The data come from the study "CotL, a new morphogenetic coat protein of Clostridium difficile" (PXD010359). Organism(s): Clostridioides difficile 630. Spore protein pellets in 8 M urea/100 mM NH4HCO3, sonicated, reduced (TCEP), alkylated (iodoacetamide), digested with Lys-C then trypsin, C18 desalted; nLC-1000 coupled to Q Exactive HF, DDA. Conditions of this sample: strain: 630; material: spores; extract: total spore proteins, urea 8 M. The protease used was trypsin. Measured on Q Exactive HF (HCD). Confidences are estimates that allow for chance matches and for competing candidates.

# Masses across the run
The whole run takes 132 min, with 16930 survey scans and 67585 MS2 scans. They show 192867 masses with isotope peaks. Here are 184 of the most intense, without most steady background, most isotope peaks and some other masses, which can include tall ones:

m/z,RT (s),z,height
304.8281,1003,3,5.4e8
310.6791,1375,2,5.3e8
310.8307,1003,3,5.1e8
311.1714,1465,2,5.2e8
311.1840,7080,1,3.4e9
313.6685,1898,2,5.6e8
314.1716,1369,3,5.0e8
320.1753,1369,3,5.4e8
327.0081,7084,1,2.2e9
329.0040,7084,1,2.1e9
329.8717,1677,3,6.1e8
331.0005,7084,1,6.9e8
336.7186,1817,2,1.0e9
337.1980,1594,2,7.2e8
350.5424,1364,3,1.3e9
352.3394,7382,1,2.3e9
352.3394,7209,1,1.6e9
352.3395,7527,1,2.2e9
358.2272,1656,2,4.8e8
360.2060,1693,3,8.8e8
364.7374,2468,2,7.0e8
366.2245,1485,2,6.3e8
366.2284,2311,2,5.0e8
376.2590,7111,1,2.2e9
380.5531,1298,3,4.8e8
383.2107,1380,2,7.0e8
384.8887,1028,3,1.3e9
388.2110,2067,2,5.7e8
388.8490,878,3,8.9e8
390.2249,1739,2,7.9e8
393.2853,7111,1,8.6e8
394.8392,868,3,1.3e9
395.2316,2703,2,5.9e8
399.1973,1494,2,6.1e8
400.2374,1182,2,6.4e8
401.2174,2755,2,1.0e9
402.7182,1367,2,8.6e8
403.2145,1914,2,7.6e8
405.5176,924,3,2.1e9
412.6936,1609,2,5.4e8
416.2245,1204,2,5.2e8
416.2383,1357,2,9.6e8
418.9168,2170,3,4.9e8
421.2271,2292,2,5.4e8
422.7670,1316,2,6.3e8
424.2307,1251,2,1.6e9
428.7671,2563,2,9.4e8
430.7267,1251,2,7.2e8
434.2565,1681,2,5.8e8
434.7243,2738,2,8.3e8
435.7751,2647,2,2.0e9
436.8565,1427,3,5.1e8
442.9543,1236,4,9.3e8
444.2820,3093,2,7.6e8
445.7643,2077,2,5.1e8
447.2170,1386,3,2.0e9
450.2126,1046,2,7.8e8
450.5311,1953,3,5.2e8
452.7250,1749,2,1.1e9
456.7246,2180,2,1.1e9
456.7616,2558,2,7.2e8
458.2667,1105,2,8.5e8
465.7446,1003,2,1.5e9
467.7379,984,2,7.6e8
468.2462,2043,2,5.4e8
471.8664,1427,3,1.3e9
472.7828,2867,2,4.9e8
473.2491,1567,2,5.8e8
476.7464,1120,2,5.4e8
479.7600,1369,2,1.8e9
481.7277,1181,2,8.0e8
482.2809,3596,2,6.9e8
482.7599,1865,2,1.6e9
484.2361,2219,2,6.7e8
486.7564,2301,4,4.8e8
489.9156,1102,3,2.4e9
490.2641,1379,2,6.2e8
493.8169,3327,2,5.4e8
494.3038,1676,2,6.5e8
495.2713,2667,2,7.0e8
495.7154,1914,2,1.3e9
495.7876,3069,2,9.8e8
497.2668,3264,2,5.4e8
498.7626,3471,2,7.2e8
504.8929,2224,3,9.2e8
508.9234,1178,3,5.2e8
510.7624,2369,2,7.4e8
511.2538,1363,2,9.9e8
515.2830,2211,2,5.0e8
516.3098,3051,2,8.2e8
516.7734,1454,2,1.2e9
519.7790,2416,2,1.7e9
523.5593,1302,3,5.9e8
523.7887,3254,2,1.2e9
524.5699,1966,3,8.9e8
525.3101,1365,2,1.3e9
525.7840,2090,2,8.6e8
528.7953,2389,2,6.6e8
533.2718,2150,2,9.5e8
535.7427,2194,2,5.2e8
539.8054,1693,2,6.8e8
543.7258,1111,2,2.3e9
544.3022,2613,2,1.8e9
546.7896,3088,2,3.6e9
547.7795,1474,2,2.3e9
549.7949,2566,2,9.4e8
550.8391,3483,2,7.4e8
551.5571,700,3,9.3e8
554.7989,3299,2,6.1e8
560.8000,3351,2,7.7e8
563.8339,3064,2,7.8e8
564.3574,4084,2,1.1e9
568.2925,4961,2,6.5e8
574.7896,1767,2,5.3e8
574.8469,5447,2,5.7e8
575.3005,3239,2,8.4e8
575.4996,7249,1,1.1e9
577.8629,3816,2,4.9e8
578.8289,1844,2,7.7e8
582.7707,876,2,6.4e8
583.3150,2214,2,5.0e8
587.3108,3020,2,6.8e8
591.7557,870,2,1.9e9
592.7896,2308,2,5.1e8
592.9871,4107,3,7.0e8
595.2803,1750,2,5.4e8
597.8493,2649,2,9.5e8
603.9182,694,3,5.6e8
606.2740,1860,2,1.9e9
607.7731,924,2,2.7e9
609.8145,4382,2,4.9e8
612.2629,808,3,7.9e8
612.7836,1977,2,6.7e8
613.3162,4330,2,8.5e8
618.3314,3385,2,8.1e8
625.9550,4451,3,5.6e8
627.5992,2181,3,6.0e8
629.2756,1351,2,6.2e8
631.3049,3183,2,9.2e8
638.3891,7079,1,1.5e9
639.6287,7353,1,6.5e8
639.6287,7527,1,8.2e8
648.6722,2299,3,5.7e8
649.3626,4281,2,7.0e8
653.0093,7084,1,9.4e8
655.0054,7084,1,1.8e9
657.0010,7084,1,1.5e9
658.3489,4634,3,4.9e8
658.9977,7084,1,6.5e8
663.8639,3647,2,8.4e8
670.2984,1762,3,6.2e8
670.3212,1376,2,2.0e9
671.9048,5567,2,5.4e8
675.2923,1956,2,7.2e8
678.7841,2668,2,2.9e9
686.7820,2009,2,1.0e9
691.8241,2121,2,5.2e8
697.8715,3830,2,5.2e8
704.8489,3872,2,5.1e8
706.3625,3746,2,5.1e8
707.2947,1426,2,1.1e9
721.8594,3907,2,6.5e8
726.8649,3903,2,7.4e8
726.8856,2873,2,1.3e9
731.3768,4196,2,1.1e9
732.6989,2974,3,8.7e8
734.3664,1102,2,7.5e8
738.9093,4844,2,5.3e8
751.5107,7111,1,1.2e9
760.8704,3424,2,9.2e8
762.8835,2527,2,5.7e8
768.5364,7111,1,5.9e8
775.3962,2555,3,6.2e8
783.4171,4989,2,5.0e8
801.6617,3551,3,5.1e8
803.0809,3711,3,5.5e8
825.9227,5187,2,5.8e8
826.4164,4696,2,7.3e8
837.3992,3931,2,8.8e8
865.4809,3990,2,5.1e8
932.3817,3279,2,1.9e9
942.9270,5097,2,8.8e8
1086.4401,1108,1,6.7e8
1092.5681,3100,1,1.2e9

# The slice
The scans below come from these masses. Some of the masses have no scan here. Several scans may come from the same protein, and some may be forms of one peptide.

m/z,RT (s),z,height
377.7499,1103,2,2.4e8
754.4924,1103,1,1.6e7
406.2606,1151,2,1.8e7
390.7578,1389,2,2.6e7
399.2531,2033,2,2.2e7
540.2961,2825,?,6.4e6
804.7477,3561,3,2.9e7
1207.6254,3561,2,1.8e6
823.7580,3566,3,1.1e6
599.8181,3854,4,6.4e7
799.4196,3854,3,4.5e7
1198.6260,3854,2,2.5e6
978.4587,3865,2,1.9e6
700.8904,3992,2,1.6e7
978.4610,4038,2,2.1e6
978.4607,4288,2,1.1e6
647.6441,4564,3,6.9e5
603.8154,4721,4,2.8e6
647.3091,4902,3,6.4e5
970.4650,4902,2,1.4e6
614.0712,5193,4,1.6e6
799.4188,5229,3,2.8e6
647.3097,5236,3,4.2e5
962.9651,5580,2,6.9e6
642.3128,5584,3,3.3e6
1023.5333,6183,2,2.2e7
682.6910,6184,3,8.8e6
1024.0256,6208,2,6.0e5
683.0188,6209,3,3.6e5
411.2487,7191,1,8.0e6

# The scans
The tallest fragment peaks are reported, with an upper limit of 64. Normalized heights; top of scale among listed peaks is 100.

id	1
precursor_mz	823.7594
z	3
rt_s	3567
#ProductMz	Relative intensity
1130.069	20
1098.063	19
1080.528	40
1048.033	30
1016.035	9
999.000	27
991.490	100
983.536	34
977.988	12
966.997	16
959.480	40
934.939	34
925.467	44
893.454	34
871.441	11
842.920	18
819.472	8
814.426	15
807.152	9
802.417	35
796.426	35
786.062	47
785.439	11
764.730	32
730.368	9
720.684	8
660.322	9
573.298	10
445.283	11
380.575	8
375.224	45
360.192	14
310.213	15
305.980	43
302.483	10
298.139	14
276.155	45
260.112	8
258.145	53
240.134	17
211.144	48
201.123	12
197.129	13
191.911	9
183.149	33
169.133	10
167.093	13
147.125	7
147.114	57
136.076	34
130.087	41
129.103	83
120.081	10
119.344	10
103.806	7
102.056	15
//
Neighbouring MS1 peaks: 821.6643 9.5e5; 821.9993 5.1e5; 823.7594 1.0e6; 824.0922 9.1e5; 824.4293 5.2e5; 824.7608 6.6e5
Labelled peaks:
| m/z | ion |
|---|---|
| 102.06 | imm(E) |
| 120.08 | imm(F) |
| 129.10 | y1-H2O |
| 130.09 | y1-NH3 |
| 136.08 | imm(Y) |
| 147.11 | y1 |
| 169.13 | int PV-CO |
| 183.15 | a2 |
| 197.13 | int PV |
| 211.14 | b2 |
| 258.15 | y2-H2O |
| 276.16 | y2 |
| 298.14 | int PAE |
| 310.21 | b3 |
| 360.19 | int PVY |
| 375.22 | y3 |
| 785.44 | y7 |
| 786.06 | y21+++ |
| 796.43 | b6-H2O |
| 814.43 | b6 |
| 842.92 | b15++ |
| 871.44 | b7 |
| 925.47 | y17++ |
| 967.00 | y18-CH4SO++ |
| 983.54 | y9 |
| 991.49 | b18++ |
| 999.00 | y18++ |
| 1048.03 | b19++ |
| 1080.53 | y19++ |
| 1098.06 | y20-CH4SO++ |
| 1130.07 | y20++ |
Ranked matches: {"LPVYFH[Carbamidomethyl]GRPGGM[Oxidation]TPTPAEIVEK": "70%", "something unlisted": "30%"}
Source protein: Ferredoxin/flavodoxin oxidoreductase,alpha subunit (CD630_01160, Q18CK8), if the peptide is right

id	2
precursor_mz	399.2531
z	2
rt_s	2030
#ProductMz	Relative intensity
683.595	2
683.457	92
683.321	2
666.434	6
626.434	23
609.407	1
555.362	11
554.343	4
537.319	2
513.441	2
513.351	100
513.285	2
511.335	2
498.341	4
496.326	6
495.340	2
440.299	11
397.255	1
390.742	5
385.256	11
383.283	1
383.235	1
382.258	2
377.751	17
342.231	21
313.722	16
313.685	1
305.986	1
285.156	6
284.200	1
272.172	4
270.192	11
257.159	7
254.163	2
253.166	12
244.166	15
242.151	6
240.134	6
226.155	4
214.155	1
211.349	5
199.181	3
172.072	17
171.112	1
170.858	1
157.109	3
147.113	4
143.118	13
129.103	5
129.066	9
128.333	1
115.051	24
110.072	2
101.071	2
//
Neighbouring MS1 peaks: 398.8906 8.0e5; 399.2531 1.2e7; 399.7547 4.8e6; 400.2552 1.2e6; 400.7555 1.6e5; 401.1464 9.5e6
Labelled peaks:
| m/z | ion |
|---|---|
| 115.05 | b1 |
| 129.10 | y1-H2O |
| 143.12 | int GL-CO |
| 147.11 | y1 |
| 171.11 | int GL |
| 172.07 | b2 |
| 226.16 | y2-H2O |
| 244.17 | y2 |
| 254.16 | int RP |
| 257.16 | a3 |
| 270.19 | int IR |
| 284.20 | int GLI |
| 285.16 | b3 |
| 313.72 | y5++ |
| 342.23 | y6++ |
| 382.26 | y3-H2O |
| 390.74 | p-NH3++ |
| 440.30 | int GLIR |
| 495.34 | y4-H2O |
| 496.33 | y4-NH3 |
| 513.35 | y4 |
| 537.32 | b5-NH3 |
| 554.34 | b5 |
| 609.41 | y5-NH3 |
| 626.43 | y5 |
| 666.43 | y6-NH3 |
| 683.46 | y6 |
Ranked matches: {"[Carbamyl]-AGLIRPK": "85%", "something unlisted": "15%"}
Source protein: Ferredoxin/flavodoxin oxidoreductase,alpha subunit (CD630_01160, Q18CK8)

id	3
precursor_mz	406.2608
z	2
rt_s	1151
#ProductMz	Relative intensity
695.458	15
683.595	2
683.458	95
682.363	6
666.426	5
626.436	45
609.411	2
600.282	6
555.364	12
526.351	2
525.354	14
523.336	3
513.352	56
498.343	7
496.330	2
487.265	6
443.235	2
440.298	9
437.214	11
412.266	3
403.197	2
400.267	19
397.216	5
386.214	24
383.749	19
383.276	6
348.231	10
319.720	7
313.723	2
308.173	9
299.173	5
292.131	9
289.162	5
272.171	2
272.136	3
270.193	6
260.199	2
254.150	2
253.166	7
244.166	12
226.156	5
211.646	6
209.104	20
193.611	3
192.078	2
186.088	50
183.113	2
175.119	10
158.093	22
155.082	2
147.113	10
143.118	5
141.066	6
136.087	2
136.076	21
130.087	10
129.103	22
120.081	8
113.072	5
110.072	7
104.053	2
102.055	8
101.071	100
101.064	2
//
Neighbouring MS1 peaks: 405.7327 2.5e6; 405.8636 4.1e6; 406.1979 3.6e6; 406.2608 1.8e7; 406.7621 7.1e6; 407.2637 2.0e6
Relative to scan 2, this peptide measures about 14.02 Da heavier. Shared peaks include scan 2's y1, y2, y4, y5, y5++ and y6. Moved by the same mass: scan 2's b2 to 186.09, b3 to 299.17.
Labelled peaks:
| m/z | ion |
|---|---|
| 101.07 | a1 |
| 129.10 | y1-H2O |
| 130.09 | y1-NH3 |
| 147.11 | y1 |
| 158.09 | a2 |
| 186.09 | b2 |
| 226.16 | y2-H2O |
| 244.17 | y2 |
| 270.19 | int IR |
| 299.17 | b3 |
| 313.72 | y5++ |
| 383.28 | int LIR |
| 400.27 | y3 |
| 440.30 | int GLIR |
| 496.33 | y4-NH3 |
| 513.35 | y4 |
| 609.41 | y5-NH3 |
| 626.44 | y5 |
| 666.43 | y6-NH3 |
| 683.46 | y6 |
Ranked matches: {"[Carbamidomethyl]-AGLIRPK": "80%", "something unlisted": "20%"}
Source protein: Ferredoxin/flavodoxin oxidoreductase,alpha subunit (CD630_01160, Q18CK8), if the peptide is right

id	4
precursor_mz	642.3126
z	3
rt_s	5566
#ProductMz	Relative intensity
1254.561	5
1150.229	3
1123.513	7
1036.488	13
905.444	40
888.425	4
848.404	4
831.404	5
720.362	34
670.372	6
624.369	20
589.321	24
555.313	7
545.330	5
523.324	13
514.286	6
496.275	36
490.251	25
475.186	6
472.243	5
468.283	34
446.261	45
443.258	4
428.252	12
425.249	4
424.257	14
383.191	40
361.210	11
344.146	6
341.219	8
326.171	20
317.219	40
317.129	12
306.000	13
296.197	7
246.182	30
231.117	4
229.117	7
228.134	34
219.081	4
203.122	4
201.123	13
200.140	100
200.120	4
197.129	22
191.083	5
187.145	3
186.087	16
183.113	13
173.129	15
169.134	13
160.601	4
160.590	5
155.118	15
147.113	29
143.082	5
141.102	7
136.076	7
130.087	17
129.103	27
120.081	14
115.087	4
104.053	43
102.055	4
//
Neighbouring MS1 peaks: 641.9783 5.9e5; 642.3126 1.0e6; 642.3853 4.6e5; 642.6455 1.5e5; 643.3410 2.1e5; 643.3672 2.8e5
Labelled peaks:
| m/z | ion |
|---|---|
| 102.06 | imm(E) |
| 104.05 | imm(M) |
| 129.10 | y1-H2O |
| 130.09 | y1-NH3 |
| 147.11 | y1 |
| 173.13 | int TV-CO |
| 183.11 | int TV-H2O |
| 186.09 | int GQ |
| 191.08 | int MS-CO |
| 200.14 | a2 |
| 201.12 | int TV |
| 203.12 | int MV-CO |
| 219.08 | int MS |
| 228.13 | b2 |
| 229.12 | int VE |
| 231.12 | int MV |
| 246.18 | y2 |
| 317.13 | int MGQ |
| 341.22 | b3 |
| 344.15 | int VED |
| 361.21 | y3 |
| 424.26 | b4-H2O |
| 472.24 | y4-H2O |
| 475.19 | int MVED |
| 490.25 | y4 |
| 523.32 | b5-H2O |
| 589.32 | y5 |
| 670.37 | b6 |
| 720.36 | y6 |
| 831.40 | y7-NH3 |
| 888.43 | y8-NH3 |
| 905.44 | y8 |
| 1036.49 | y9 |
| 1123.51 | y10 |
| 1254.56 | y11 |
Ranked matches: {"NILTVEMSMGQMVEDVK isolated at M+1": "99%"}
Source protein: Ferredoxin/flavodoxin oxidoreductase,alpha subunit (CD630_01160, Q18CK8)

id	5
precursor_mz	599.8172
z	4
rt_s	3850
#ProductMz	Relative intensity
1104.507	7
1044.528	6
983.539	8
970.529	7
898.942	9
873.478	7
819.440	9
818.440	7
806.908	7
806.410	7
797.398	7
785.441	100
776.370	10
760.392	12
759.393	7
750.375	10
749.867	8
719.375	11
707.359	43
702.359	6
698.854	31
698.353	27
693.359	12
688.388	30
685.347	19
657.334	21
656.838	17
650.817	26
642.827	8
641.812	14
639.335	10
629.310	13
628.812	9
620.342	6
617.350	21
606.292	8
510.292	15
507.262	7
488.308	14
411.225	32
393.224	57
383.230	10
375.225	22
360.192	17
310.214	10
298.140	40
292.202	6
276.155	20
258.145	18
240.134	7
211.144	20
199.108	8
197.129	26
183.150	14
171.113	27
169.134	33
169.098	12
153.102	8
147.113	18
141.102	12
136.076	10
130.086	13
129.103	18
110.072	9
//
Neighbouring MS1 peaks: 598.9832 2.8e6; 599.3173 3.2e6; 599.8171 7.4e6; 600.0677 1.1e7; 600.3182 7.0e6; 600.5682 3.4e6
Labelled peaks:
| m/z | ion |
|---|---|
| 110.07 | imm(H) |
| 129.10 | y1-H2O |
| 130.09 | y1-NH3 |
| 136.08 | imm(Y) |
| 141.10 | int PA-CO |
| 147.11 | y1 |
| 169.10 | int PA |
| 169.13 | int PV-CO |
| 171.11 | int TP-CO |
| 183.15 | a2 |
| 197.13 | int PV |
| 199.11 | int TP |
| 211.14 | b2 |
| 258.15 | y2-H2O |
| 276.16 | y2 |
| 292.20 | b3-H2O |
| 298.14 | int PAE |
| 310.21 | b3 |
| 360.19 | int PVY |
| 375.23 | y3 |
| 393.22 | y7++ |
| 411.23 | int PAEI |
| 488.31 | y4 |
| 507.26 | int PVYF |
| 510.29 | int PAEIV |
| 617.35 | y5 |
| 620.34 | b5 |
| 639.34 | int PAEIVE |
| 656.84 | b12++ |
| 657.33 | b12++ 13C |
| 688.39 | y6 |
| 698.35 | b13-H2O++ |
| 698.85 | b13-NH3++ |
| 707.36 | b13++ |
| 785.44 | y7 |
| 797.40 | b15-H2O++ |
| 806.41 | b15++ |
| 806.91 | b15++ 13C |
| 970.53 | b8 |
| 983.54 | y9 |
Ranked matches: {"LPVYFHGRPGGMTPTPAEIVEK": "99%"}
Source protein: Ferredoxin/flavodoxin oxidoreductase,alpha subunit (CD630_01160, Q18CK8)

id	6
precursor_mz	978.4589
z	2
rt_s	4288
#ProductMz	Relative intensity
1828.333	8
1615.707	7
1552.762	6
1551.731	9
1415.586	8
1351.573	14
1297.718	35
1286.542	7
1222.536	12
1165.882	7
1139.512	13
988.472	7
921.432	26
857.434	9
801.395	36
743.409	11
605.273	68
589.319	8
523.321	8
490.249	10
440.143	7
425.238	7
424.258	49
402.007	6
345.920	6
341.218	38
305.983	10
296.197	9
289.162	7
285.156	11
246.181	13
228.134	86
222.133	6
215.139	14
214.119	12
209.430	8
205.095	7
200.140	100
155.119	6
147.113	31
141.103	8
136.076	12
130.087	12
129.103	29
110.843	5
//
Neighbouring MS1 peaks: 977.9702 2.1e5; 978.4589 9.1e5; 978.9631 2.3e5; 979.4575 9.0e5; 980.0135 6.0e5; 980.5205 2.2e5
Labelled peaks:
| m/z | ion |
|---|---|
| 129.10 | y1-H2O |
| 130.09 | y1-NH3 |
| 147.11 | y1 |
| 200.14 | a2 |
| 215.14 | int LT |
| 228.13 | b2 |
| 246.18 | y2 |
| 341.22 | b3 |
| 424.26 | b4-H2O |
| 425.24 | b4-NH3 |
| 490.25 | y4 |
| 523.32 | b5-H2O |
| 589.32 | y5 |
| 857.43 | y8-CH4SO |
| 921.43 | y8 |
| 988.47 | y9-CH4SO |
| 1139.51 | y10 |
| 1286.54 | y11 |
| 1415.59 | y12 |
| 1615.71 | y14 |
Ranked matches: {"NILTVEM[Oxidation]SMGQM[Oxidation]VEDVK": "95%"}
Source protein: Ferredoxin/flavodoxin oxidoreductase,alpha subunit (CD630_01160, Q18CK8)

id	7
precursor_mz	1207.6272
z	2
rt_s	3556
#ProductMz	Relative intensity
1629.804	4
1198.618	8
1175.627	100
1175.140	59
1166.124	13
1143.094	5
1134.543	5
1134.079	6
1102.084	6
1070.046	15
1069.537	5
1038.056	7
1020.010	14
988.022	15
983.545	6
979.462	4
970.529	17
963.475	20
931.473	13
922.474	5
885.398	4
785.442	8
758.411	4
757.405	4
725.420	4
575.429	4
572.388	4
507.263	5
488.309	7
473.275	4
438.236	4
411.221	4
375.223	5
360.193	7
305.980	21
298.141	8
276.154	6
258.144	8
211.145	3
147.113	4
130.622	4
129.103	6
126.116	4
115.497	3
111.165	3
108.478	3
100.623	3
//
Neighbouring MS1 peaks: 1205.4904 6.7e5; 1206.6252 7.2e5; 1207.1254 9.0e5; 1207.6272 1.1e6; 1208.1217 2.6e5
Labelled peaks:
| m/z | ion |
|---|---|
| 129.10 | y1-H2O |
| 147.11 | y1 |
| 211.15 | b2 |
| 258.14 | y2-H2O |
| 276.15 | y2 |
| 375.22 | y3 |
| 473.28 | b4 |
| 488.31 | y4 |
| 757.41 | b6 |
| 758.41 | b6 13C |
| 785.44 | y7 |
| 970.53 | b8 |
| 983.55 | y9 |
Ranked matches: {"LPVYFHGRPGGM[Oxidation]TPTPAEIVEK isolated at M+2": "90%"}
Source protein: Ferredoxin/flavodoxin oxidoreductase,alpha subunit (CD630_01160, Q18CK8)

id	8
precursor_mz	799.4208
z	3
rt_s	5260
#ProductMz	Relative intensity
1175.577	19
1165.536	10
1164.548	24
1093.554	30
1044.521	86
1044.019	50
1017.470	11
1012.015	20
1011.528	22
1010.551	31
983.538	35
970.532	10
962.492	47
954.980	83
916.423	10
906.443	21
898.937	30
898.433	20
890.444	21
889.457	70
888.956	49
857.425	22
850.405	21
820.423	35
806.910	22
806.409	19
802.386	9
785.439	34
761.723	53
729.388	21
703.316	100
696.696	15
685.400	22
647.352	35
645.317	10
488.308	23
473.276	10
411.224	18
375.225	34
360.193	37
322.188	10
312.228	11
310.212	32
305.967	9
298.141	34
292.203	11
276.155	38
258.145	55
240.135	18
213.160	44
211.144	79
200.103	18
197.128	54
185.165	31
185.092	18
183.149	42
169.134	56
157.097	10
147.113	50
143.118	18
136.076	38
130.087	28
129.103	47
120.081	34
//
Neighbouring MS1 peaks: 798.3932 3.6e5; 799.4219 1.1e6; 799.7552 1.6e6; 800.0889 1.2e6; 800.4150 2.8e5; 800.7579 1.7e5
The same neutral mass as scan 5, at another charge, but 24 min later. The peaks in common include that scan's b8, b15++, y1, y2, y3, y4, y7 and y9.
Labelled peaks:
| m/z | ion |
|---|---|
| 120.08 | imm(F) |
| 129.10 | y1-H2O |
| 130.09 | y1-NH3 |
| 136.08 | imm(Y) |
| 147.11 | y1 |
| 169.13 | int PV-CO |
| 183.15 | a2 |
| 185.17 | int IV-CO |
| 197.13 | int PV |
| 211.14 | b2 |
| 213.16 | int IV |
| 258.15 | y2-H2O |
| 276.16 | y2 |
| 292.20 | b3-H2O |
| 298.14 | int PAE |
| 310.21 | b3 |
| 360.19 | int PVY |
| 375.23 | y3 |
| 411.22 | int PAEI |
| 473.28 | b4 |
| 488.31 | y4 |
| 761.72 | y21+++ |
| 785.44 | y7 |
| 806.41 | b15++ |
| 806.91 | b15++ 13C |
| 820.42 | y16++ |
| 888.96 | y17++ |
| 889.46 | y17++ 13C |
| 890.44 | b17++ |
| 954.98 | b18++ |
| 962.49 | y18++ |
| 970.53 | b8 |
| 983.54 | y9 |
| 1011.53 | b19++ |
| 1044.02 | y19++ |
| 1044.52 | y19++ 13C |
| 1093.55 | y20++ |
Ranked matches: {"LPVYFHGRPGGMTPTPAEIVEK": "99%"}
Source protein: Ferredoxin/flavodoxin oxidoreductase,alpha subunit (CD630_01160, Q18CK8)

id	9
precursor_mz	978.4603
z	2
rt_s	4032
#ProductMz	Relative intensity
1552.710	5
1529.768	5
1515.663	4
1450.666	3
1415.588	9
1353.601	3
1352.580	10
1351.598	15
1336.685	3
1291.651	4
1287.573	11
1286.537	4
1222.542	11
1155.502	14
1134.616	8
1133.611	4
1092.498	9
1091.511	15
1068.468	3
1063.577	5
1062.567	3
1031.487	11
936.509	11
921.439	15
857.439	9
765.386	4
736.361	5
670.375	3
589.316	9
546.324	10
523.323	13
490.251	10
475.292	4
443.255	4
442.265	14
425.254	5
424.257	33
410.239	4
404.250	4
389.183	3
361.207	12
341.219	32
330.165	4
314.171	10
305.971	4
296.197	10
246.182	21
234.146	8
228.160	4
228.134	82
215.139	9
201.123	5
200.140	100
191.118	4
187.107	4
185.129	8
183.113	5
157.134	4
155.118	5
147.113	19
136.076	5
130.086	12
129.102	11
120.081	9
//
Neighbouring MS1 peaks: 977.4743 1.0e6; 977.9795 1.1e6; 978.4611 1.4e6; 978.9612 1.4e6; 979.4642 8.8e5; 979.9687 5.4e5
Same precursor as scan 6, but 4 min earlier. A modification may sit on another residue here, which would move the fragments between the two sites. Shared peaks include that scan's b3, y1, y2, y4, y5, y8, y11 and y12.
Labelled peaks:
| m/z | ion |
|---|---|
| 129.10 | y1-H2O |
| 130.09 | y1-NH3 |
| 147.11 | y1 |
| 183.11 | int TV-H2O |
| 200.14 | a2 |
| 201.12 | int TV |
| 215.14 | int LT |
| 228.13 | b2 |
| 246.18 | y2 |
| 330.17 | int TVE |
| 341.22 | b3 |
| 361.21 | y3 |
| 424.26 | b4-H2O |
| 442.27 | b4 |
| 490.25 | y4 |
| 523.32 | b5-H2O |
| 589.32 | y5 |
| 670.38 | b6 |
| 736.36 | y6 |
| 857.44 | y8-CH4SO |
| 921.44 | y8 |
| 1068.47 | y9 |
| 1091.51 | y10-CH4SO |
| 1092.50 | b10 |
| 1155.50 | y10 |
| 1222.54 | y11-CH4SO |
| 1286.54 | y11 |
| 1415.59 | y12 |
Ranked matches: {"NILTVEMSM[Oxidation]GQM[Oxidation]VEDVK": "99%"}
Source protein: Ferredoxin/flavodoxin oxidoreductase,alpha subunit (CD630_01160, Q18CK8)

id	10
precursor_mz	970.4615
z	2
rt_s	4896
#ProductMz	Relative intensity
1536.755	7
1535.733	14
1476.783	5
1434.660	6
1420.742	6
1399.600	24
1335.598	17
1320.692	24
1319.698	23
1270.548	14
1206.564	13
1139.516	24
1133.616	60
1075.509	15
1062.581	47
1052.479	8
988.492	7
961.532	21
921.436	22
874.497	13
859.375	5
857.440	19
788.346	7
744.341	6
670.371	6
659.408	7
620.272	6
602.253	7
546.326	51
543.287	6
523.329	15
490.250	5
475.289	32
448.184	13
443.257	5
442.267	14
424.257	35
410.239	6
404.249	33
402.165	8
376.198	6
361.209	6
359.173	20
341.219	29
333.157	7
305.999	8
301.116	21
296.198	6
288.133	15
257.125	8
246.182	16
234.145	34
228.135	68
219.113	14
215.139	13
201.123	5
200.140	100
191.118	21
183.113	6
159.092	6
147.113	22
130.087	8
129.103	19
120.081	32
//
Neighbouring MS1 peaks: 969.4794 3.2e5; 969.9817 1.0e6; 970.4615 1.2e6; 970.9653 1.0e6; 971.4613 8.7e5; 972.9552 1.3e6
Relative to scan 6, the neutral mass is about 15.99 Da lighter. Recurring here: that scan's b2, b3, y1, y2, y4, y8 and y10. Moved by the same mass: scan 6's y11 to 1270.55, y12 to 1399.60.
Labelled peaks:
| m/z | ion |
|---|---|
| 129.10 | y1-H2O |
| 130.09 | y1-NH3 |
| 147.11 | y1 |
| 200.14 | a2 |
| 228.14 | b2 |
| 246.18 | y2 |
| 341.22 | b3 |
| 361.21 | y3 |
| 424.26 | b4-H2O |
| 442.27 | b4 |
| 490.25 | y4 |
| 523.33 | b5-H2O |
| 857.44 | y8-CH4SO |
| 921.44 | y8 |
| 1052.48 | y9 |
| 1075.51 | y10-CH4SO |
| 1139.52 | y10 |
| 1270.55 | y11 |
| 1335.60 | y12-CH4SO |
| 1399.60 | y12 |
| 1434.66 | y13-CH4SO |
Ranked matches: {"NILTVEMSMGQM[Oxidation]VEDVK": "98%"}
Source protein: Ferredoxin/flavodoxin oxidoreductase,alpha subunit (CD630_01160, Q18CK8)
Likely co-fragmented peptide: AFGGADTWATSNTIAAGISK (2+), giving b2 219.11, y2 234.15, b4 333.16, y4 404.25, y5 475.29, y6 546.33, b7 620.27, y7 659.41, y9 874.50, y10 961.53, y11 1062.58, y12 1133.62, y13 1319.70, y14 1420.74

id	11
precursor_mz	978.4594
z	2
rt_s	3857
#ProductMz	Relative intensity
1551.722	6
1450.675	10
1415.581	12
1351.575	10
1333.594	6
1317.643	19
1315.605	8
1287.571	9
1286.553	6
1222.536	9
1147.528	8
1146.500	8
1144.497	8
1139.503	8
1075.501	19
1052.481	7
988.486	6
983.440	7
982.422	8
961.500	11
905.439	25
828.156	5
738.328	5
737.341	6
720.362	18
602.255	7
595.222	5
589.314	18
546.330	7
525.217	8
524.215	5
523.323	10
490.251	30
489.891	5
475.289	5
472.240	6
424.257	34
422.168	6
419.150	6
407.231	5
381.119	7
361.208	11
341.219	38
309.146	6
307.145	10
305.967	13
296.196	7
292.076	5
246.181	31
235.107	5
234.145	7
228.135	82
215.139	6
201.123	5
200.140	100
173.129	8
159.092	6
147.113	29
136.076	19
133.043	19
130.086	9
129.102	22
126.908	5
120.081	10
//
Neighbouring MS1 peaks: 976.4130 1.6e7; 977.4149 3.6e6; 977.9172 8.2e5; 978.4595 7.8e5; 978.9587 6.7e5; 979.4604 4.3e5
The same precursor as scan 6, but 7 min earlier. A modification may sit on another residue here, which would move the fragments between the two sites. Shared peaks include scan 6's b3, y1, y2, y4, y5, y10, y11 and y12.
Labelled peaks:
| m/z | ion |
|---|---|
| 129.10 | y1-H2O |
| 130.09 | y1-NH3 |
| 147.11 | y1 |
| 173.13 | int TV-CO |
| 200.14 | a2 |
| 201.12 | int TV |
| 215.14 | int LT |
| 228.14 | b2 |
| 246.18 | y2 |
| 341.22 | b3 |
| 361.21 | y3 |
| 424.26 | b4-H2O |
| 472.24 | y4-H2O |
| 490.25 | y4 |
| 523.32 | b5-H2O |
| 589.31 | y5 |
| 720.36 | y6 |
| 905.44 | y8 |
| 1052.48 | y9 |
| 1139.50 | y10 |
| 1222.54 | y11-CH4SO |
| 1286.55 | y11 |
| 1415.58 | y12 |
Ranked matches: {"NILTVEM[Oxidation]SM[Oxidation]GQMVEDVK": "99%"}
Source protein: Ferredoxin/flavodoxin oxidoreductase,alpha subunit (CD630_01160, Q18CK8)

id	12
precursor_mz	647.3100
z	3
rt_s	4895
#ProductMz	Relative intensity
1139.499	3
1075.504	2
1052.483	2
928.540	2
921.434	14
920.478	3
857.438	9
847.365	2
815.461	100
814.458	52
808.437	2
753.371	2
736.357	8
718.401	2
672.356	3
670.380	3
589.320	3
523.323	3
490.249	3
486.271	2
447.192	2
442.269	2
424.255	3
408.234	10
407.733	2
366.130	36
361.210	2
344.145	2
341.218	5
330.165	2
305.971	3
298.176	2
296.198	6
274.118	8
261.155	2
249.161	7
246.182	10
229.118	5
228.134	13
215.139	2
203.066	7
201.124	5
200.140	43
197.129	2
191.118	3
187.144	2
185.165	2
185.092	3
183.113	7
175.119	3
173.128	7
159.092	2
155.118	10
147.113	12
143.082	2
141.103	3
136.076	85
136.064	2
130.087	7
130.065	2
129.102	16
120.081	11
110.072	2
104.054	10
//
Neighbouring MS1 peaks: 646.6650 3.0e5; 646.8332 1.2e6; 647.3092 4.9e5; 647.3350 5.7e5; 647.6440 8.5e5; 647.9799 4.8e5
Same neutral mass as scan 10, at another charge and at about the same time. The peaks in common include that scan's b4, y1, y2, y3, y4, y8, y9 and y10.
Labelled peaks:
| m/z | ion |
|---|---|
| 104.05 | imm(M) |
| 129.10 | y1-H2O |
| 130.09 | y1-NH3 |
| 147.11 | y1 |
| 200.14 | a2 |
| 228.13 | b2 |
| 246.18 | y2 |
| 330.17 | int TVE |
| 341.22 | b3 |
| 344.15 | int VED |
| 361.21 | y3 |
| 424.26 | b4-H2O |
| 442.27 | b4 |
| 447.19 | int VEMS |
| 490.25 | y4 |
| 523.32 | b5-H2O |
| 589.32 | y5 |
| 670.38 | b6 |
| 672.36 | y6-CH4SO |
| 736.36 | y6 |
| 857.44 | y8-CH4SO |
| 921.43 | y8 |
| 1052.48 | y9 |
| 1075.50 | y10-CH4SO |
| 1139.50 | y10 |
Ranked matches: {"NILTVEMSMGQM[Oxidation]VEDVK": "99%"}
Source protein: Ferredoxin/flavodoxin oxidoreductase,alpha subunit (CD630_01160, Q18CK8)

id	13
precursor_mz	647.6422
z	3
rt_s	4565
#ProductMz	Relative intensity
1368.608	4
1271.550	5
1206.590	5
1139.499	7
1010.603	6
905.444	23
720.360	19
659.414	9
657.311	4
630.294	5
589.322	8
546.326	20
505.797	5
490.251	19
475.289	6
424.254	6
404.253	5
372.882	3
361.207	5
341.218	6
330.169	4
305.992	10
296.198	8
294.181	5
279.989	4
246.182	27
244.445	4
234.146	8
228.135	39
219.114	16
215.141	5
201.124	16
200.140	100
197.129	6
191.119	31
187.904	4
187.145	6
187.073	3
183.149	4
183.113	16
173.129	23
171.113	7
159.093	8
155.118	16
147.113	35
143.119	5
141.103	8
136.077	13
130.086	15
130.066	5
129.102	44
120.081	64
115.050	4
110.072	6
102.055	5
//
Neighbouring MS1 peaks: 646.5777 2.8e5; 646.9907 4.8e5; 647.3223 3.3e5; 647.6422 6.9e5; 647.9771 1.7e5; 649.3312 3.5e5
Labelled peaks:
| m/z | ion |
|---|---|
| 102.06 | imm(E) |
| 129.10 | y1-H2O |
| 130.09 | y1-NH3 |
| 147.11 | y1 |
| 173.13 | int TV-CO |
| 183.11 | int TV-H2O |
| 187.15 | int LT-CO |
| 197.13 | int LT-H2O |
| 200.14 | a2 |
| 201.12 | int TV |
| 215.14 | int LT |
| 228.14 | b2 |
| 246.18 | y2 |
| 330.17 | int TVE |
| 341.22 | b3 |
| 361.21 | y3 |
| 424.25 | b4-H2O |
| 490.25 | y4 |
| 589.32 | y5 |
| 720.36 | y6 |
| 905.44 | y8 |
| 1139.50 | y10 |
Ranked matches: {"NILTVEMSM[Oxidation]GQMVEDVK isolated at M+1": "90%", "NILTVEM[Oxidation]SMGQMVEDVK isolated at M+1": "10%"}
Source protein: Ferredoxin/flavodoxin oxidoreductase,alpha subunit (CD630_01160, Q18CK8)

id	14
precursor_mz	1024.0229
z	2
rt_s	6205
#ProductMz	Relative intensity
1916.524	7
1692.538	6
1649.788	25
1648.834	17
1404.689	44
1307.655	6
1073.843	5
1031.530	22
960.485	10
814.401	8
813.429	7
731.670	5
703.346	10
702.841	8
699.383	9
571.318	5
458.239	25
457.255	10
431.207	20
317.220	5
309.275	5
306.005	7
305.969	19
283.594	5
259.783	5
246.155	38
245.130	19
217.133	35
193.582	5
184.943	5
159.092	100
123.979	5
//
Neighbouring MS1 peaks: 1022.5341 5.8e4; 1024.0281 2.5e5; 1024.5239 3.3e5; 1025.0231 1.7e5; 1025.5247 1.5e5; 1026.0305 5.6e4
Labelled peaks:
| m/z | ion |
|---|---|
| 159.09 | imm(W) |
| 217.13 | int PF-CO |
| 245.13 | int PF |
| 246.16 | y2 |
| 431.21 | int WPF |
| 458.24 | y4 |
| 571.32 | y5 |
| 699.38 | y6 |
| 702.84 | y12++ |
| 703.35 | y12++ 13C |
| 813.43 | y7 |
| 960.49 | y8 |
| 1031.53 | y9 |
| 1307.66 | y11 |
| 1404.69 | y12 |
| 1648.83 | y14 |
Ranked matches: {"VLWPFPFEAFNQIPN[Deamidated]AR": "99%"}
Source protein: Ferredoxin/flavodoxin oxidoreductase,alpha subunit (CD630_01160, Q18CK8)

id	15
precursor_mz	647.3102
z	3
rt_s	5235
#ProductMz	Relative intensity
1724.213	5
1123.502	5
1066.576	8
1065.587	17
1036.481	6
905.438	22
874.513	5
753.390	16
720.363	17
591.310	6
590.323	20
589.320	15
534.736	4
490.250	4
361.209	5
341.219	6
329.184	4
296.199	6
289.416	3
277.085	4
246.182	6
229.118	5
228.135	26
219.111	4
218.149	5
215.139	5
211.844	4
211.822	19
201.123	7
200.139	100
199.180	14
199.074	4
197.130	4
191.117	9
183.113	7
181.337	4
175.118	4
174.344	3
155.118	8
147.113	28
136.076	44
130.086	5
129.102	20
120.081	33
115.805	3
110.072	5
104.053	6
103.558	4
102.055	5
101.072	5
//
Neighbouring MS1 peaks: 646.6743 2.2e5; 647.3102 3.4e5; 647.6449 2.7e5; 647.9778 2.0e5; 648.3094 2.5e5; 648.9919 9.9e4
The same neutral mass as scan 10, in a different charge state, but 6 min later. A modification may sit on another residue here, which would move the fragments between the two sites. The peaks in common include scan 10's b2, b3, y1, y2, y3 and y4.
Labelled peaks:
| m/z | ion |
|---|---|
| 101.07 | imm(Q) |
| 102.06 | imm(E) |
| 104.05 | imm(M) |
| 129.10 | y1-H2O |
| 130.09 | y1-NH3 |
| 147.11 | y1 |
| 183.11 | int TV-H2O |
| 197.13 | int LT-H2O |
| 200.14 | a2 |
| 201.12 | int TV |
| 215.14 | int LT |
| 228.14 | b2 |
| 229.12 | int VE |
| 246.18 | y2 |
| 277.09 | int EM[Oxidation] |
| 341.22 | b3 |
| 361.21 | y3 |
| 490.25 | y4 |
| 589.32 | y5 |
| 720.36 | y6 |
| 905.44 | y8 |
| 1036.48 | y9 |
| 1123.50 | y10 |
Ranked matches: {"NILTVEM[Oxidation]SMGQMVEDVK": "98%"}
Source protein: Ferredoxin/flavodoxin oxidoreductase,alpha subunit (CD630_01160, Q18CK8)

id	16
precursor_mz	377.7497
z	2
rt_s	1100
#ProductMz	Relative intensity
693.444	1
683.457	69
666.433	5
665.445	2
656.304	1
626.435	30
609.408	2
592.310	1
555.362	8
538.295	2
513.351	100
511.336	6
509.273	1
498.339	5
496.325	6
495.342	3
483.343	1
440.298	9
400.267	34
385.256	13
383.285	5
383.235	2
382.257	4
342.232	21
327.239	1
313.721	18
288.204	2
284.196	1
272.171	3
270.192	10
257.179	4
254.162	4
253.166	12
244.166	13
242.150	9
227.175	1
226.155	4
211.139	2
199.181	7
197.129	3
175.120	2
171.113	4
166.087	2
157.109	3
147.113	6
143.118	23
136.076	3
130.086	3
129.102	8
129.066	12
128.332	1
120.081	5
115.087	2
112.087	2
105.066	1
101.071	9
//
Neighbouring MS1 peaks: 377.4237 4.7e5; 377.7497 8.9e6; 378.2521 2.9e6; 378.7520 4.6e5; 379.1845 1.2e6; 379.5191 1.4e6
Relative to scan 2, the neutral mass is about 43.01 Da lighter. The peaks in common include scan 2's y1, y2, y4, y5, y5++, y6 and y6++. Shifted by that mass: scan 2's b2 to 129.07, b3 to 242.15, b5 to 511.34.
Labelled peaks:
| m/z | ion |
|---|---|
| 101.07 | a2 |
| 112.09 | imm(R-NH3) |
| 129.07 | b2 |
| 129.10 | y1-H2O |
| 130.09 | y1-NH3 |
| 143.12 | int GL-CO |
| 147.11 | y1 |
| 171.11 | int GL |
| 199.18 | int LI-CO |
| 226.16 | y2-H2O |
| 227.18 | int LI |
| 242.15 | b3 |
| 244.17 | y2 |
| 254.16 | int RP |
| 257.18 | y4++ |
| 270.19 | int IR |
| 284.20 | int GLI |
| 313.72 | y5++ |
| 342.23 | y6++ |
| 382.26 | y3-H2O |
| 400.27 | y3 |
| 440.30 | int GLIR |
| 483.34 | a5 |
| 495.34 | y4-H2O |
| 496.33 | y4-NH3 |
| 511.34 | b5 |
| 513.35 | y4 |
| 609.41 | y5-NH3 |
| 626.44 | y5 |
| 666.43 | y6-NH3 |
| 683.46 | y6 |
Ranked matches: {"AGLIRPK": "99%"}
Source protein: Ferredoxin/flavodoxin oxidoreductase,alpha subunit (CD630_01160, Q18CK8)

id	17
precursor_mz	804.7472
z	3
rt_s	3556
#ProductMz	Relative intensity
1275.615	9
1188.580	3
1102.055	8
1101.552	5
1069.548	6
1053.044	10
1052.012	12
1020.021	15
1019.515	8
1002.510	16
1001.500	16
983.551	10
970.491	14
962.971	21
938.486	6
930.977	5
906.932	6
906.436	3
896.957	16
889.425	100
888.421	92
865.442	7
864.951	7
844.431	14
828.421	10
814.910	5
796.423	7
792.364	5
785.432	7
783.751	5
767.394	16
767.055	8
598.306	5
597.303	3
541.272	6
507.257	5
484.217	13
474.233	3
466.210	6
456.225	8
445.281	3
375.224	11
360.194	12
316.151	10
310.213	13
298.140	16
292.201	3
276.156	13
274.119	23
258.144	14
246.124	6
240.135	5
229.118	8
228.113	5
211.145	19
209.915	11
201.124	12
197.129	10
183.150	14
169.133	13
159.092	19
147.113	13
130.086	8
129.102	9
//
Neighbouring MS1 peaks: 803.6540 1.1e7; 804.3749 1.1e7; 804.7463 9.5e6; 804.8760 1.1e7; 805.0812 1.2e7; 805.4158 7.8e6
Against scan 8, this peptide measures about 15.98 Da heavier. The peaks in common include scan 8's b2, b3, y1, y2, y3, y7 and y9. Shifted by that mass, divided by the ion's charge: scan 8's b18++ to 962.97, b19++ to 1019.52, y16++ to 828.42, y17++ to 896.96, y18++ to 970.49.
Labelled peaks:
| m/z | ion |
|---|---|
| 129.10 | y1-H2O |
| 130.09 | y1-NH3 |
| 147.11 | y1 |
| 183.15 | a2 |
| 211.15 | b2 |
| 258.14 | y2-H2O |
| 276.16 | y2 |
| 292.20 | b3-H2O |
| 298.14 | int PAE |
| 310.21 | b3 |
| 360.19 | int PVY |
| 375.22 | y3 |
| 507.26 | int PVYF |
| 767.06 | y21+++ |
| 767.39 | y21+++ 13C |
| 785.43 | y7 |
| 796.42 | b7-H2O |
| 828.42 | y16++ |
| 864.95 | y17-CH4SO++ |
| 896.96 | y17++ |
| 938.49 | y18-CH4SO++ |
| 962.97 | b18++ |
| 970.49 | y18++ |
| 983.55 | y9 |
| 1019.52 | b19++ |
| 1020.02 | y19-CH4SO++ |
| 1052.01 | y19++ |
| 1101.55 | y20++ |
| 1102.06 | y20++ 13C |
Ranked matches: {"LPVYFHGRPGGM[Oxidation]TPTPAEIVEK": "99%"}
Source protein: Ferredoxin/flavodoxin oxidoreductase,alpha subunit (CD630_01160, Q18CK8)

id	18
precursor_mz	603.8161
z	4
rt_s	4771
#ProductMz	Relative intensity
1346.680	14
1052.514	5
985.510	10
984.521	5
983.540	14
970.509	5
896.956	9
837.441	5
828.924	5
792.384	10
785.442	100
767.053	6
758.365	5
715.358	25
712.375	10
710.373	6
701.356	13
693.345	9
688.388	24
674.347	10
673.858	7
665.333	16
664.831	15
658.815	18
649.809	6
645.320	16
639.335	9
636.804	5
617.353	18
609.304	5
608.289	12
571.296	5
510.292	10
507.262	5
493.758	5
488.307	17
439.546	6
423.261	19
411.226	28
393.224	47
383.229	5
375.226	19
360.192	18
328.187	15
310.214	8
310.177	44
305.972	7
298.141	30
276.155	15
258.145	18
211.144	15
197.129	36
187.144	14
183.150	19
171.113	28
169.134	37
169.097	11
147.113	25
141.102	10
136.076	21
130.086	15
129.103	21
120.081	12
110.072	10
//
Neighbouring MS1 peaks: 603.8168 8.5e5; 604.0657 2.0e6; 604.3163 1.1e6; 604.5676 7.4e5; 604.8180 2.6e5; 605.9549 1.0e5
Same neutral mass as scan 17, at another charge, but 20 min later. Shared peaks include that scan's b3, y1, y2, y3, y7, y9, y17++ and y21+++.
Labelled peaks:
| m/z | ion |
|---|---|
| 110.07 | imm(H) |
| 120.08 | imm(F) |
| 129.10 | y1-H2O |
| 130.09 | y1-NH3 |
| 136.08 | imm(Y) |
| 141.10 | int PA-CO |
| 147.11 | y1 |
| 169.10 | int PA |
| 169.13 | int PV-CO |
| 183.15 | a2 |
| 197.13 | int PV |
| 211.14 | b2 |
| 258.15 | y2-H2O |
| 276.16 | y2 |
| 298.14 | int PAE |
| 310.21 | b3 |
| 360.19 | int PVY |
| 375.23 | y3 |
| 393.22 | y7++ |
| 411.23 | int PAEI |
| 488.31 | y4 |
| 507.26 | int PVYF |
| 510.29 | int PAEIV |
| 617.35 | y5 |
| 639.34 | int PAEIVE |
| 664.83 | b12++ |
| 665.33 | b12++ 13C |
| 688.39 | y6 |
| 715.36 | b13++ |
| 767.05 | y21+++ |
| 785.44 | y7 |
| 896.96 | y17++ |
| 983.54 | y9 |
Ranked matches: {"LPVYFHGRPGGM[Oxidation]TPTPAEIVEK": "98%"}
Source protein: Ferredoxin/flavodoxin oxidoreductase,alpha subunit (CD630_01160, Q18CK8)

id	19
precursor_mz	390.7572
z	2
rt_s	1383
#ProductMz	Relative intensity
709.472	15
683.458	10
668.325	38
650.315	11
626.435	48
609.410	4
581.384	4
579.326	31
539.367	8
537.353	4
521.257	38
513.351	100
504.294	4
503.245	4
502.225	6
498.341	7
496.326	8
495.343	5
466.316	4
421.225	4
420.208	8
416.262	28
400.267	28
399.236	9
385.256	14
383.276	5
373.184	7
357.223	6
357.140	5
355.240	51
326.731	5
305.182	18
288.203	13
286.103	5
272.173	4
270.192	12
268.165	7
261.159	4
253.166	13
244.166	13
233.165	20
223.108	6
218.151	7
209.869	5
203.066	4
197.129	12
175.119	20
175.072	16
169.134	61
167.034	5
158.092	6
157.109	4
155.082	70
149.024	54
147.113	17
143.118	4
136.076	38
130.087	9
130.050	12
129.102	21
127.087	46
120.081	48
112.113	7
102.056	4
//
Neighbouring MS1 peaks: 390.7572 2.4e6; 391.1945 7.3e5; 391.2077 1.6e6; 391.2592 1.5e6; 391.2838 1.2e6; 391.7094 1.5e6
Labelled peaks: none
Ranked matches: no peptide assigned

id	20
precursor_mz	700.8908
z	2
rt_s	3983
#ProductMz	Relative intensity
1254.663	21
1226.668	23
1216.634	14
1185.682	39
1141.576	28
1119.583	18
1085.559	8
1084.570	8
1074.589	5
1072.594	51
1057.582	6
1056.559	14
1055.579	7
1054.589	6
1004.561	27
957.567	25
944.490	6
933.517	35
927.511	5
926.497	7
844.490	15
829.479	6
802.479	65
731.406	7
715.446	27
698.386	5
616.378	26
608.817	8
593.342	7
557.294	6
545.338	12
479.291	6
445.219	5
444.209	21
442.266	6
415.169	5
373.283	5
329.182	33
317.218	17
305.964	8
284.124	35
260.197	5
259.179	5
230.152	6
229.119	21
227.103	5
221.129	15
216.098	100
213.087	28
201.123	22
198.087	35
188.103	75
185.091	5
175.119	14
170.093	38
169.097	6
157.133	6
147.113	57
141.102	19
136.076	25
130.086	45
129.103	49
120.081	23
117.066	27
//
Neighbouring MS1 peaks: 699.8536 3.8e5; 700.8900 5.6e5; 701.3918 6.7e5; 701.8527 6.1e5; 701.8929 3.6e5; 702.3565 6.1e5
Labelled peaks:
| m/z | ion |
|---|---|
| 117.07 | a1 |
| 129.10 | y1-H2O |
| 130.09 | y1-NH3 |
| 147.11 | y1 |
| 188.10 | a2 |
| 198.09 | b2-H2O |
| 201.12 | int ID-CO |
| 216.10 | b2 |
| 229.12 | int ID |
| 260.20 | y2 |
| 317.22 | y3 |
| 329.18 | b3 |
| 444.21 | b4 |
| 479.29 | y8++ |
| 557.29 | b5 |
| 593.34 | y10++ |
| 731.41 | y6 |
| 844.49 | y7 |
| 957.57 | y8 |
| 1054.59 | y9-H2O |
| 1055.58 | y9-NH3 |
| 1072.59 | y9 |
| 1084.57 | b9 |
| 1141.58 | b10 |
| 1185.68 | y10 |
| 1226.67 | a11 |
| 1254.66 | b11 |
Ranked matches: {"[Carbamidomethyl]-SAIDILREEGIK": "70%", "something unlisted": "30%"}
Source protein: Ferredoxin/flavodoxin oxidoreductase,alpha subunit (CD630_01160, Q18CK8), if the peptide is right

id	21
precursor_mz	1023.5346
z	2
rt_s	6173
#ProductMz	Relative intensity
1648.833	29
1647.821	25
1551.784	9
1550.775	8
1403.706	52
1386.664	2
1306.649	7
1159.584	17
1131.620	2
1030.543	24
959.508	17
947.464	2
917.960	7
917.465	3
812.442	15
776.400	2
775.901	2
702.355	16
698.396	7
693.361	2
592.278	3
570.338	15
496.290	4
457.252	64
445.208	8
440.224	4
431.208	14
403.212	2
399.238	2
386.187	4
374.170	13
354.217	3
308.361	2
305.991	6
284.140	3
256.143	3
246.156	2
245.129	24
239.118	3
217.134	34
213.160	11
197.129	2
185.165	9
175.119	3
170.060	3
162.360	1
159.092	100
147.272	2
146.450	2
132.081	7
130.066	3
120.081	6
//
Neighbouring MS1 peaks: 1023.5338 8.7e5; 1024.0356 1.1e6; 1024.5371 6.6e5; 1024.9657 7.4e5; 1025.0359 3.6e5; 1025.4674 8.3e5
Against scan 14, the neutral mass is about 0.98 Da lighter. The peaks in common include that scan's y2. Shifted by that mass: that scan's y4 to 457.25, y5 to 570.34, y6 to 698.40, y7 to 812.44, y8 to 959.51.
Labelled peaks:
| m/z | ion |
|---|---|
| 120.08 | imm(F) |
| 159.09 | imm(W) |
| 175.12 | y1 |
| 185.17 | a2 |
| 213.16 | b2 |
| 217.13 | int PF-CO |
| 245.13 | int PF |
| 246.16 | y2 |
| 256.14 | int WP-CO |
| 284.14 | int WP |
| 374.17 | int PFE |
| 399.24 | b3 |
| 431.21 | int WPF |
| 440.22 | y4-NH3 |
| 445.21 | int PFEA |
| 457.25 | y4 |
| 496.29 | b4 |
| 570.34 | y5 |
| 592.28 | int PFEAF |
| 693.36 | y12-H2O++ |
| 698.40 | y6 |
| 702.36 | y12++ |
| 775.90 | y13++ |
| 776.40 | y13++ 13C |
| 812.44 | y7 |
| 917.47 | y15++ |
| 959.51 | y8 |
| 1030.54 | y9 |
| 1159.58 | y10 |
| 1306.65 | y11 |
| 1386.66 | y12-NH3 |
| 1403.71 | y12 |
| 1550.78 | y13 |
| 1551.78 | y13 13C |
| 1647.82 | y14 |
| 1648.83 | y14 13C |
Ranked matches: {"VLWPFPFEAFNQIPNAR": "99%"}
Source protein: Ferredoxin/flavodoxin oxidoreductase,alpha subunit (CD630_01160, Q18CK8)

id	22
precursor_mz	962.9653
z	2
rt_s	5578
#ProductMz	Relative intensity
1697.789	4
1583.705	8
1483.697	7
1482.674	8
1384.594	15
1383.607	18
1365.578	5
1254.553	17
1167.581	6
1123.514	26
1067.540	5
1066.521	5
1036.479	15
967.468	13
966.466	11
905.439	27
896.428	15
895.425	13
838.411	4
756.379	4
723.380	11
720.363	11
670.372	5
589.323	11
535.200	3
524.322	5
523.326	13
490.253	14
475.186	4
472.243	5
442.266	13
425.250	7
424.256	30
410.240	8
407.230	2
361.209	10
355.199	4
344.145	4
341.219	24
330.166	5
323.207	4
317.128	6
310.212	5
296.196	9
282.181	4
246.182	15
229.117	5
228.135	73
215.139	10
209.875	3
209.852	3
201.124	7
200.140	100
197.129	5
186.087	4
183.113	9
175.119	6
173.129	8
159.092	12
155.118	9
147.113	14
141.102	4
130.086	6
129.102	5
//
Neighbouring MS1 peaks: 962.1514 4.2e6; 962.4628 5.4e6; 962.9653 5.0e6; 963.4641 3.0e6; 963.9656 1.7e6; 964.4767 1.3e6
Labelled peaks:
| m/z | ion |
|---|---|
| 129.10 | y1-H2O |
| 130.09 | y1-NH3 |
| 147.11 | y1 |
| 173.13 | int TV-CO |
| 183.11 | int TV-H2O |
| 186.09 | int GQ |
| 197.13 | int LT-H2O |
| 200.14 | a2 |
| 201.12 | int TV |
| 215.14 | int LT |
| 228.14 | b2 |
| 229.12 | int VE |
| 246.18 | y2 |
| 317.13 | int MGQ |
| 323.21 | b3-H2O |
| 330.17 | int TVE |
| 341.22 | b3 |
| 344.15 | int VED |
| 361.21 | y3 |
| 424.26 | b4-H2O |
| 442.27 | b4 |
| 472.24 | y4-H2O |
| 475.19 | int MVED |
| 490.25 | y4 |
| 523.33 | b5-H2O |
| 589.32 | y5 |
| 670.37 | b6 |
| 720.36 | y6 |
| 896.43 | y16-H2O++ |
| 905.44 | y8 |
| 1036.48 | y9 |
| 1123.51 | y10 |
| 1254.55 | y11 |
| 1365.58 | y12-H2O |
| 1383.61 | y12 |
| 1482.67 | y13 |
| 1583.71 | y14 |
Ranked matches: {"NILTVEMSMGQMVEDVK isolated at M+1": "99%"}
Source protein: Ferredoxin/flavodoxin oxidoreductase,alpha subunit (CD630_01160, Q18CK8)

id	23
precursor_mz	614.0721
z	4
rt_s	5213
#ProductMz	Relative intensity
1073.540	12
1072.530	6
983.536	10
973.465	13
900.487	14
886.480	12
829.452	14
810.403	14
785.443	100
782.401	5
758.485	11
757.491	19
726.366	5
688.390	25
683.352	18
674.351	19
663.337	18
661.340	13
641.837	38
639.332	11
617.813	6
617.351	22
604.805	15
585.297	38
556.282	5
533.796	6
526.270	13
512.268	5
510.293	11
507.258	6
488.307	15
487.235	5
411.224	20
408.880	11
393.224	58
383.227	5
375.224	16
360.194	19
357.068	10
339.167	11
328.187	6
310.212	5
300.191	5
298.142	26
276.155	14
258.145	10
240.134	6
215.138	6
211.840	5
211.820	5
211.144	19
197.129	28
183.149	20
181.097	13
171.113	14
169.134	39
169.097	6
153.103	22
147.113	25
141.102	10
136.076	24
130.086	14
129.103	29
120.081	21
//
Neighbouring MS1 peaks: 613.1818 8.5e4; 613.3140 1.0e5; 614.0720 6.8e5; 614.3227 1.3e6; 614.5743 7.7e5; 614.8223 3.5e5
Relative to scan 8, this peptide measures about 57.02 Da heavier. Recurring here: scan 8's b2, b3, y1, y2, y3, y4, y7 and y9. Moved by the same mass, divided by the ion's charge: that scan's y19++ to 1072.53.
Labelled peaks:
| m/z | ion |
|---|---|
| 120.08 | imm(F) |
| 129.10 | y1-H2O |
| 130.09 | y1-NH3 |
| 136.08 | imm(Y) |
| 141.10 | int PA-CO |
| 147.11 | y1 |
| 169.10 | int PA |
| 169.13 | int PV-CO |
| 183.15 | a2 |
| 197.13 | int PV |
| 211.14 | b2 |
| 258.15 | y2-H2O |
| 276.16 | y2 |
| 298.14 | int PAE |
| 310.21 | b3 |
| 360.19 | int PVY |
| 375.22 | y3 |
| 393.22 | y7++ |
| 411.22 | int PAEI |
| 488.31 | y4 |
| 507.26 | int PVYF |
| 510.29 | int PAEIV |
| 533.80 | y10-H2O++ |
| 617.35 | y5 |
| 639.33 | int PAEIVE |
| 688.39 | y6 |
| 785.44 | y7 |
| 886.48 | y8 |
| 983.54 | y9 |
| 1072.53 | y19++ |
Ranked matches: {"LPVYFH[Carbamidomethyl]GRPGGMTPTPAEIVEK": "55%", "LPVYFHGRPGGM[Carbamidomethyl]TPTPAEIVEK": "5%", "something unlisted": "40%"}
Source protein: Ferredoxin/flavodoxin oxidoreductase,alpha subunit (CD630_01160, Q18CK8), if the peptide is right

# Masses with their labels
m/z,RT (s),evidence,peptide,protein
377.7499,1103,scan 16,AGLIRPK,"Ferredoxin/flavodoxin oxidoreductase,alpha subunit (Q18CK8)"
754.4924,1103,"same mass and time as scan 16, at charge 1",AGLIRPK,"Ferredoxin/flavodoxin oxidoreductase,alpha subunit (Q18CK8)"
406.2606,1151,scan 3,[Carbamidomethyl]-AGLIRPK (uncertain),"Ferredoxin/flavodoxin oxidoreductase,alpha subunit (Q18CK8), if the peptide is right"
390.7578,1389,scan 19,not assigned,-
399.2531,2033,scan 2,[Carbamyl]-AGLIRPK,"Ferredoxin/flavodoxin oxidoreductase,alpha subunit (Q18CK8)"
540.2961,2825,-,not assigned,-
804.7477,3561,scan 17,LPVYFHGRPGGM[Oxidation]TPTPAEIVEK,"Ferredoxin/flavodoxin oxidoreductase,alpha subunit (Q18CK8)"
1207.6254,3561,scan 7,LPVYFHGRPGGM[Oxidation]TPTPAEIVEK isolated at M+2,"Ferredoxin/flavodoxin oxidoreductase,alpha subunit (Q18CK8)"
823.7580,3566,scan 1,LPVYFH[Carbamidomethyl]GRPGGM[Oxidation]TPTPAEIVEK (uncertain),"Ferredoxin/flavodoxin oxidoreductase,alpha subunit (Q18CK8), if the peptide is right"
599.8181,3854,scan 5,LPVYFHGRPGGMTPTPAEIVEK,"Ferredoxin/flavodoxin oxidoreductase,alpha subunit (Q18CK8)"
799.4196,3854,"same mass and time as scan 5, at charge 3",LPVYFHGRPGGMTPTPAEIVEK,"Ferredoxin/flavodoxin oxidoreductase,alpha subunit (Q18CK8)"
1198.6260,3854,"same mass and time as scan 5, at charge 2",LPVYFHGRPGGMTPTPAEIVEK,"Ferredoxin/flavodoxin oxidoreductase,alpha subunit (Q18CK8)"
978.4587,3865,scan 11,NILTVEM[Oxidation]SM[Oxidation]GQMVEDVK,"Ferredoxin/flavodoxin oxidoreductase,alpha subunit (Q18CK8)"
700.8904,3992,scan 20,[Carbamidomethyl]-SAIDILREEGIK (uncertain),"Ferredoxin/flavodoxin oxidoreductase,alpha subunit (Q18CK8), if the peptide is right"
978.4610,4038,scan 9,NILTVEMSM[Oxidation]GQM[Oxidation]VEDVK,"Ferredoxin/flavodoxin oxidoreductase,alpha subunit (Q18CK8)"
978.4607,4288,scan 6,NILTVEM[Oxidation]SMGQM[Oxidation]VEDVK,"Ferredoxin/flavodoxin oxidoreductase,alpha subunit (Q18CK8)"
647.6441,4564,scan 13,NILTVEMSM[Oxidation]GQMVEDVK isolated at M+1 (site uncertain),"Ferredoxin/flavodoxin oxidoreductase,alpha subunit (Q18CK8)"
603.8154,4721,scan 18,LPVYFHGRPGGM[Oxidation]TPTPAEIVEK,"Ferredoxin/flavodoxin oxidoreductase,alpha subunit (Q18CK8)"
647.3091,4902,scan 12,NILTVEMSMGQM[Oxidation]VEDVK,"Ferredoxin/flavodoxin oxidoreductase,alpha subunit (Q18CK8)"
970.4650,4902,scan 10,NILTVEMSMGQM[Oxidation]VEDVK,"Ferredoxin/flavodoxin oxidoreductase,alpha subunit (Q18CK8)"
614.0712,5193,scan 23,LPVYFH[Carbamidomethyl]GRPGGMTPTPAEIVEK (uncertain),"Ferredoxin/flavodoxin oxidoreductase,alpha subunit (Q18CK8), if the peptide is right"
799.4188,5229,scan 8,LPVYFHGRPGGMTPTPAEIVEK,"Ferredoxin/flavodoxin oxidoreductase,alpha subunit (Q18CK8)"
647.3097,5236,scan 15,NILTVEM[Oxidation]SMGQMVEDVK,"Ferredoxin/flavodoxin oxidoreductase,alpha subunit (Q18CK8)"
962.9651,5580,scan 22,NILTVEMSMGQMVEDVK isolated at M+1,"Ferredoxin/flavodoxin oxidoreductase,alpha subunit (Q18CK8)"
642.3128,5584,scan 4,NILTVEMSMGQMVEDVK isolated at M+1,"Ferredoxin/flavodoxin oxidoreductase,alpha subunit (Q18CK8)"
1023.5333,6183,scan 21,VLWPFPFEAFNQIPNAR,"Ferredoxin/flavodoxin oxidoreductase,alpha subunit (Q18CK8)"
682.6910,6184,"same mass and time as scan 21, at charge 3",VLWPFPFEAFNQIPNAR,"Ferredoxin/flavodoxin oxidoreductase,alpha subunit (Q18CK8)"
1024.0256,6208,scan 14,VLWPFPFEAFNQIPN[Deamidated]AR,"Ferredoxin/flavodoxin oxidoreductase,alpha subunit (Q18CK8)"
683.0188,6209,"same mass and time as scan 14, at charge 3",VLWPFPFEAFNQIPN[Deamidated]AR,"Ferredoxin/flavodoxin oxidoreductase,alpha subunit (Q18CK8)"
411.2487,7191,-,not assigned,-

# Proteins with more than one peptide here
- Scans 2, 4, 5, 6, 7, 8, 9, 10, 11, 12, 13, 14, 15, 16, 17, 18, 21 and 22: 4 peptides of Ferredoxin/flavodoxin oxidoreductase,alpha subunit (CD630_01160, Q18CK8). These scans cover residues 276-316 and 323-344 of its 359 residues. Scans 1, 3, 20 and 23 may belong here too.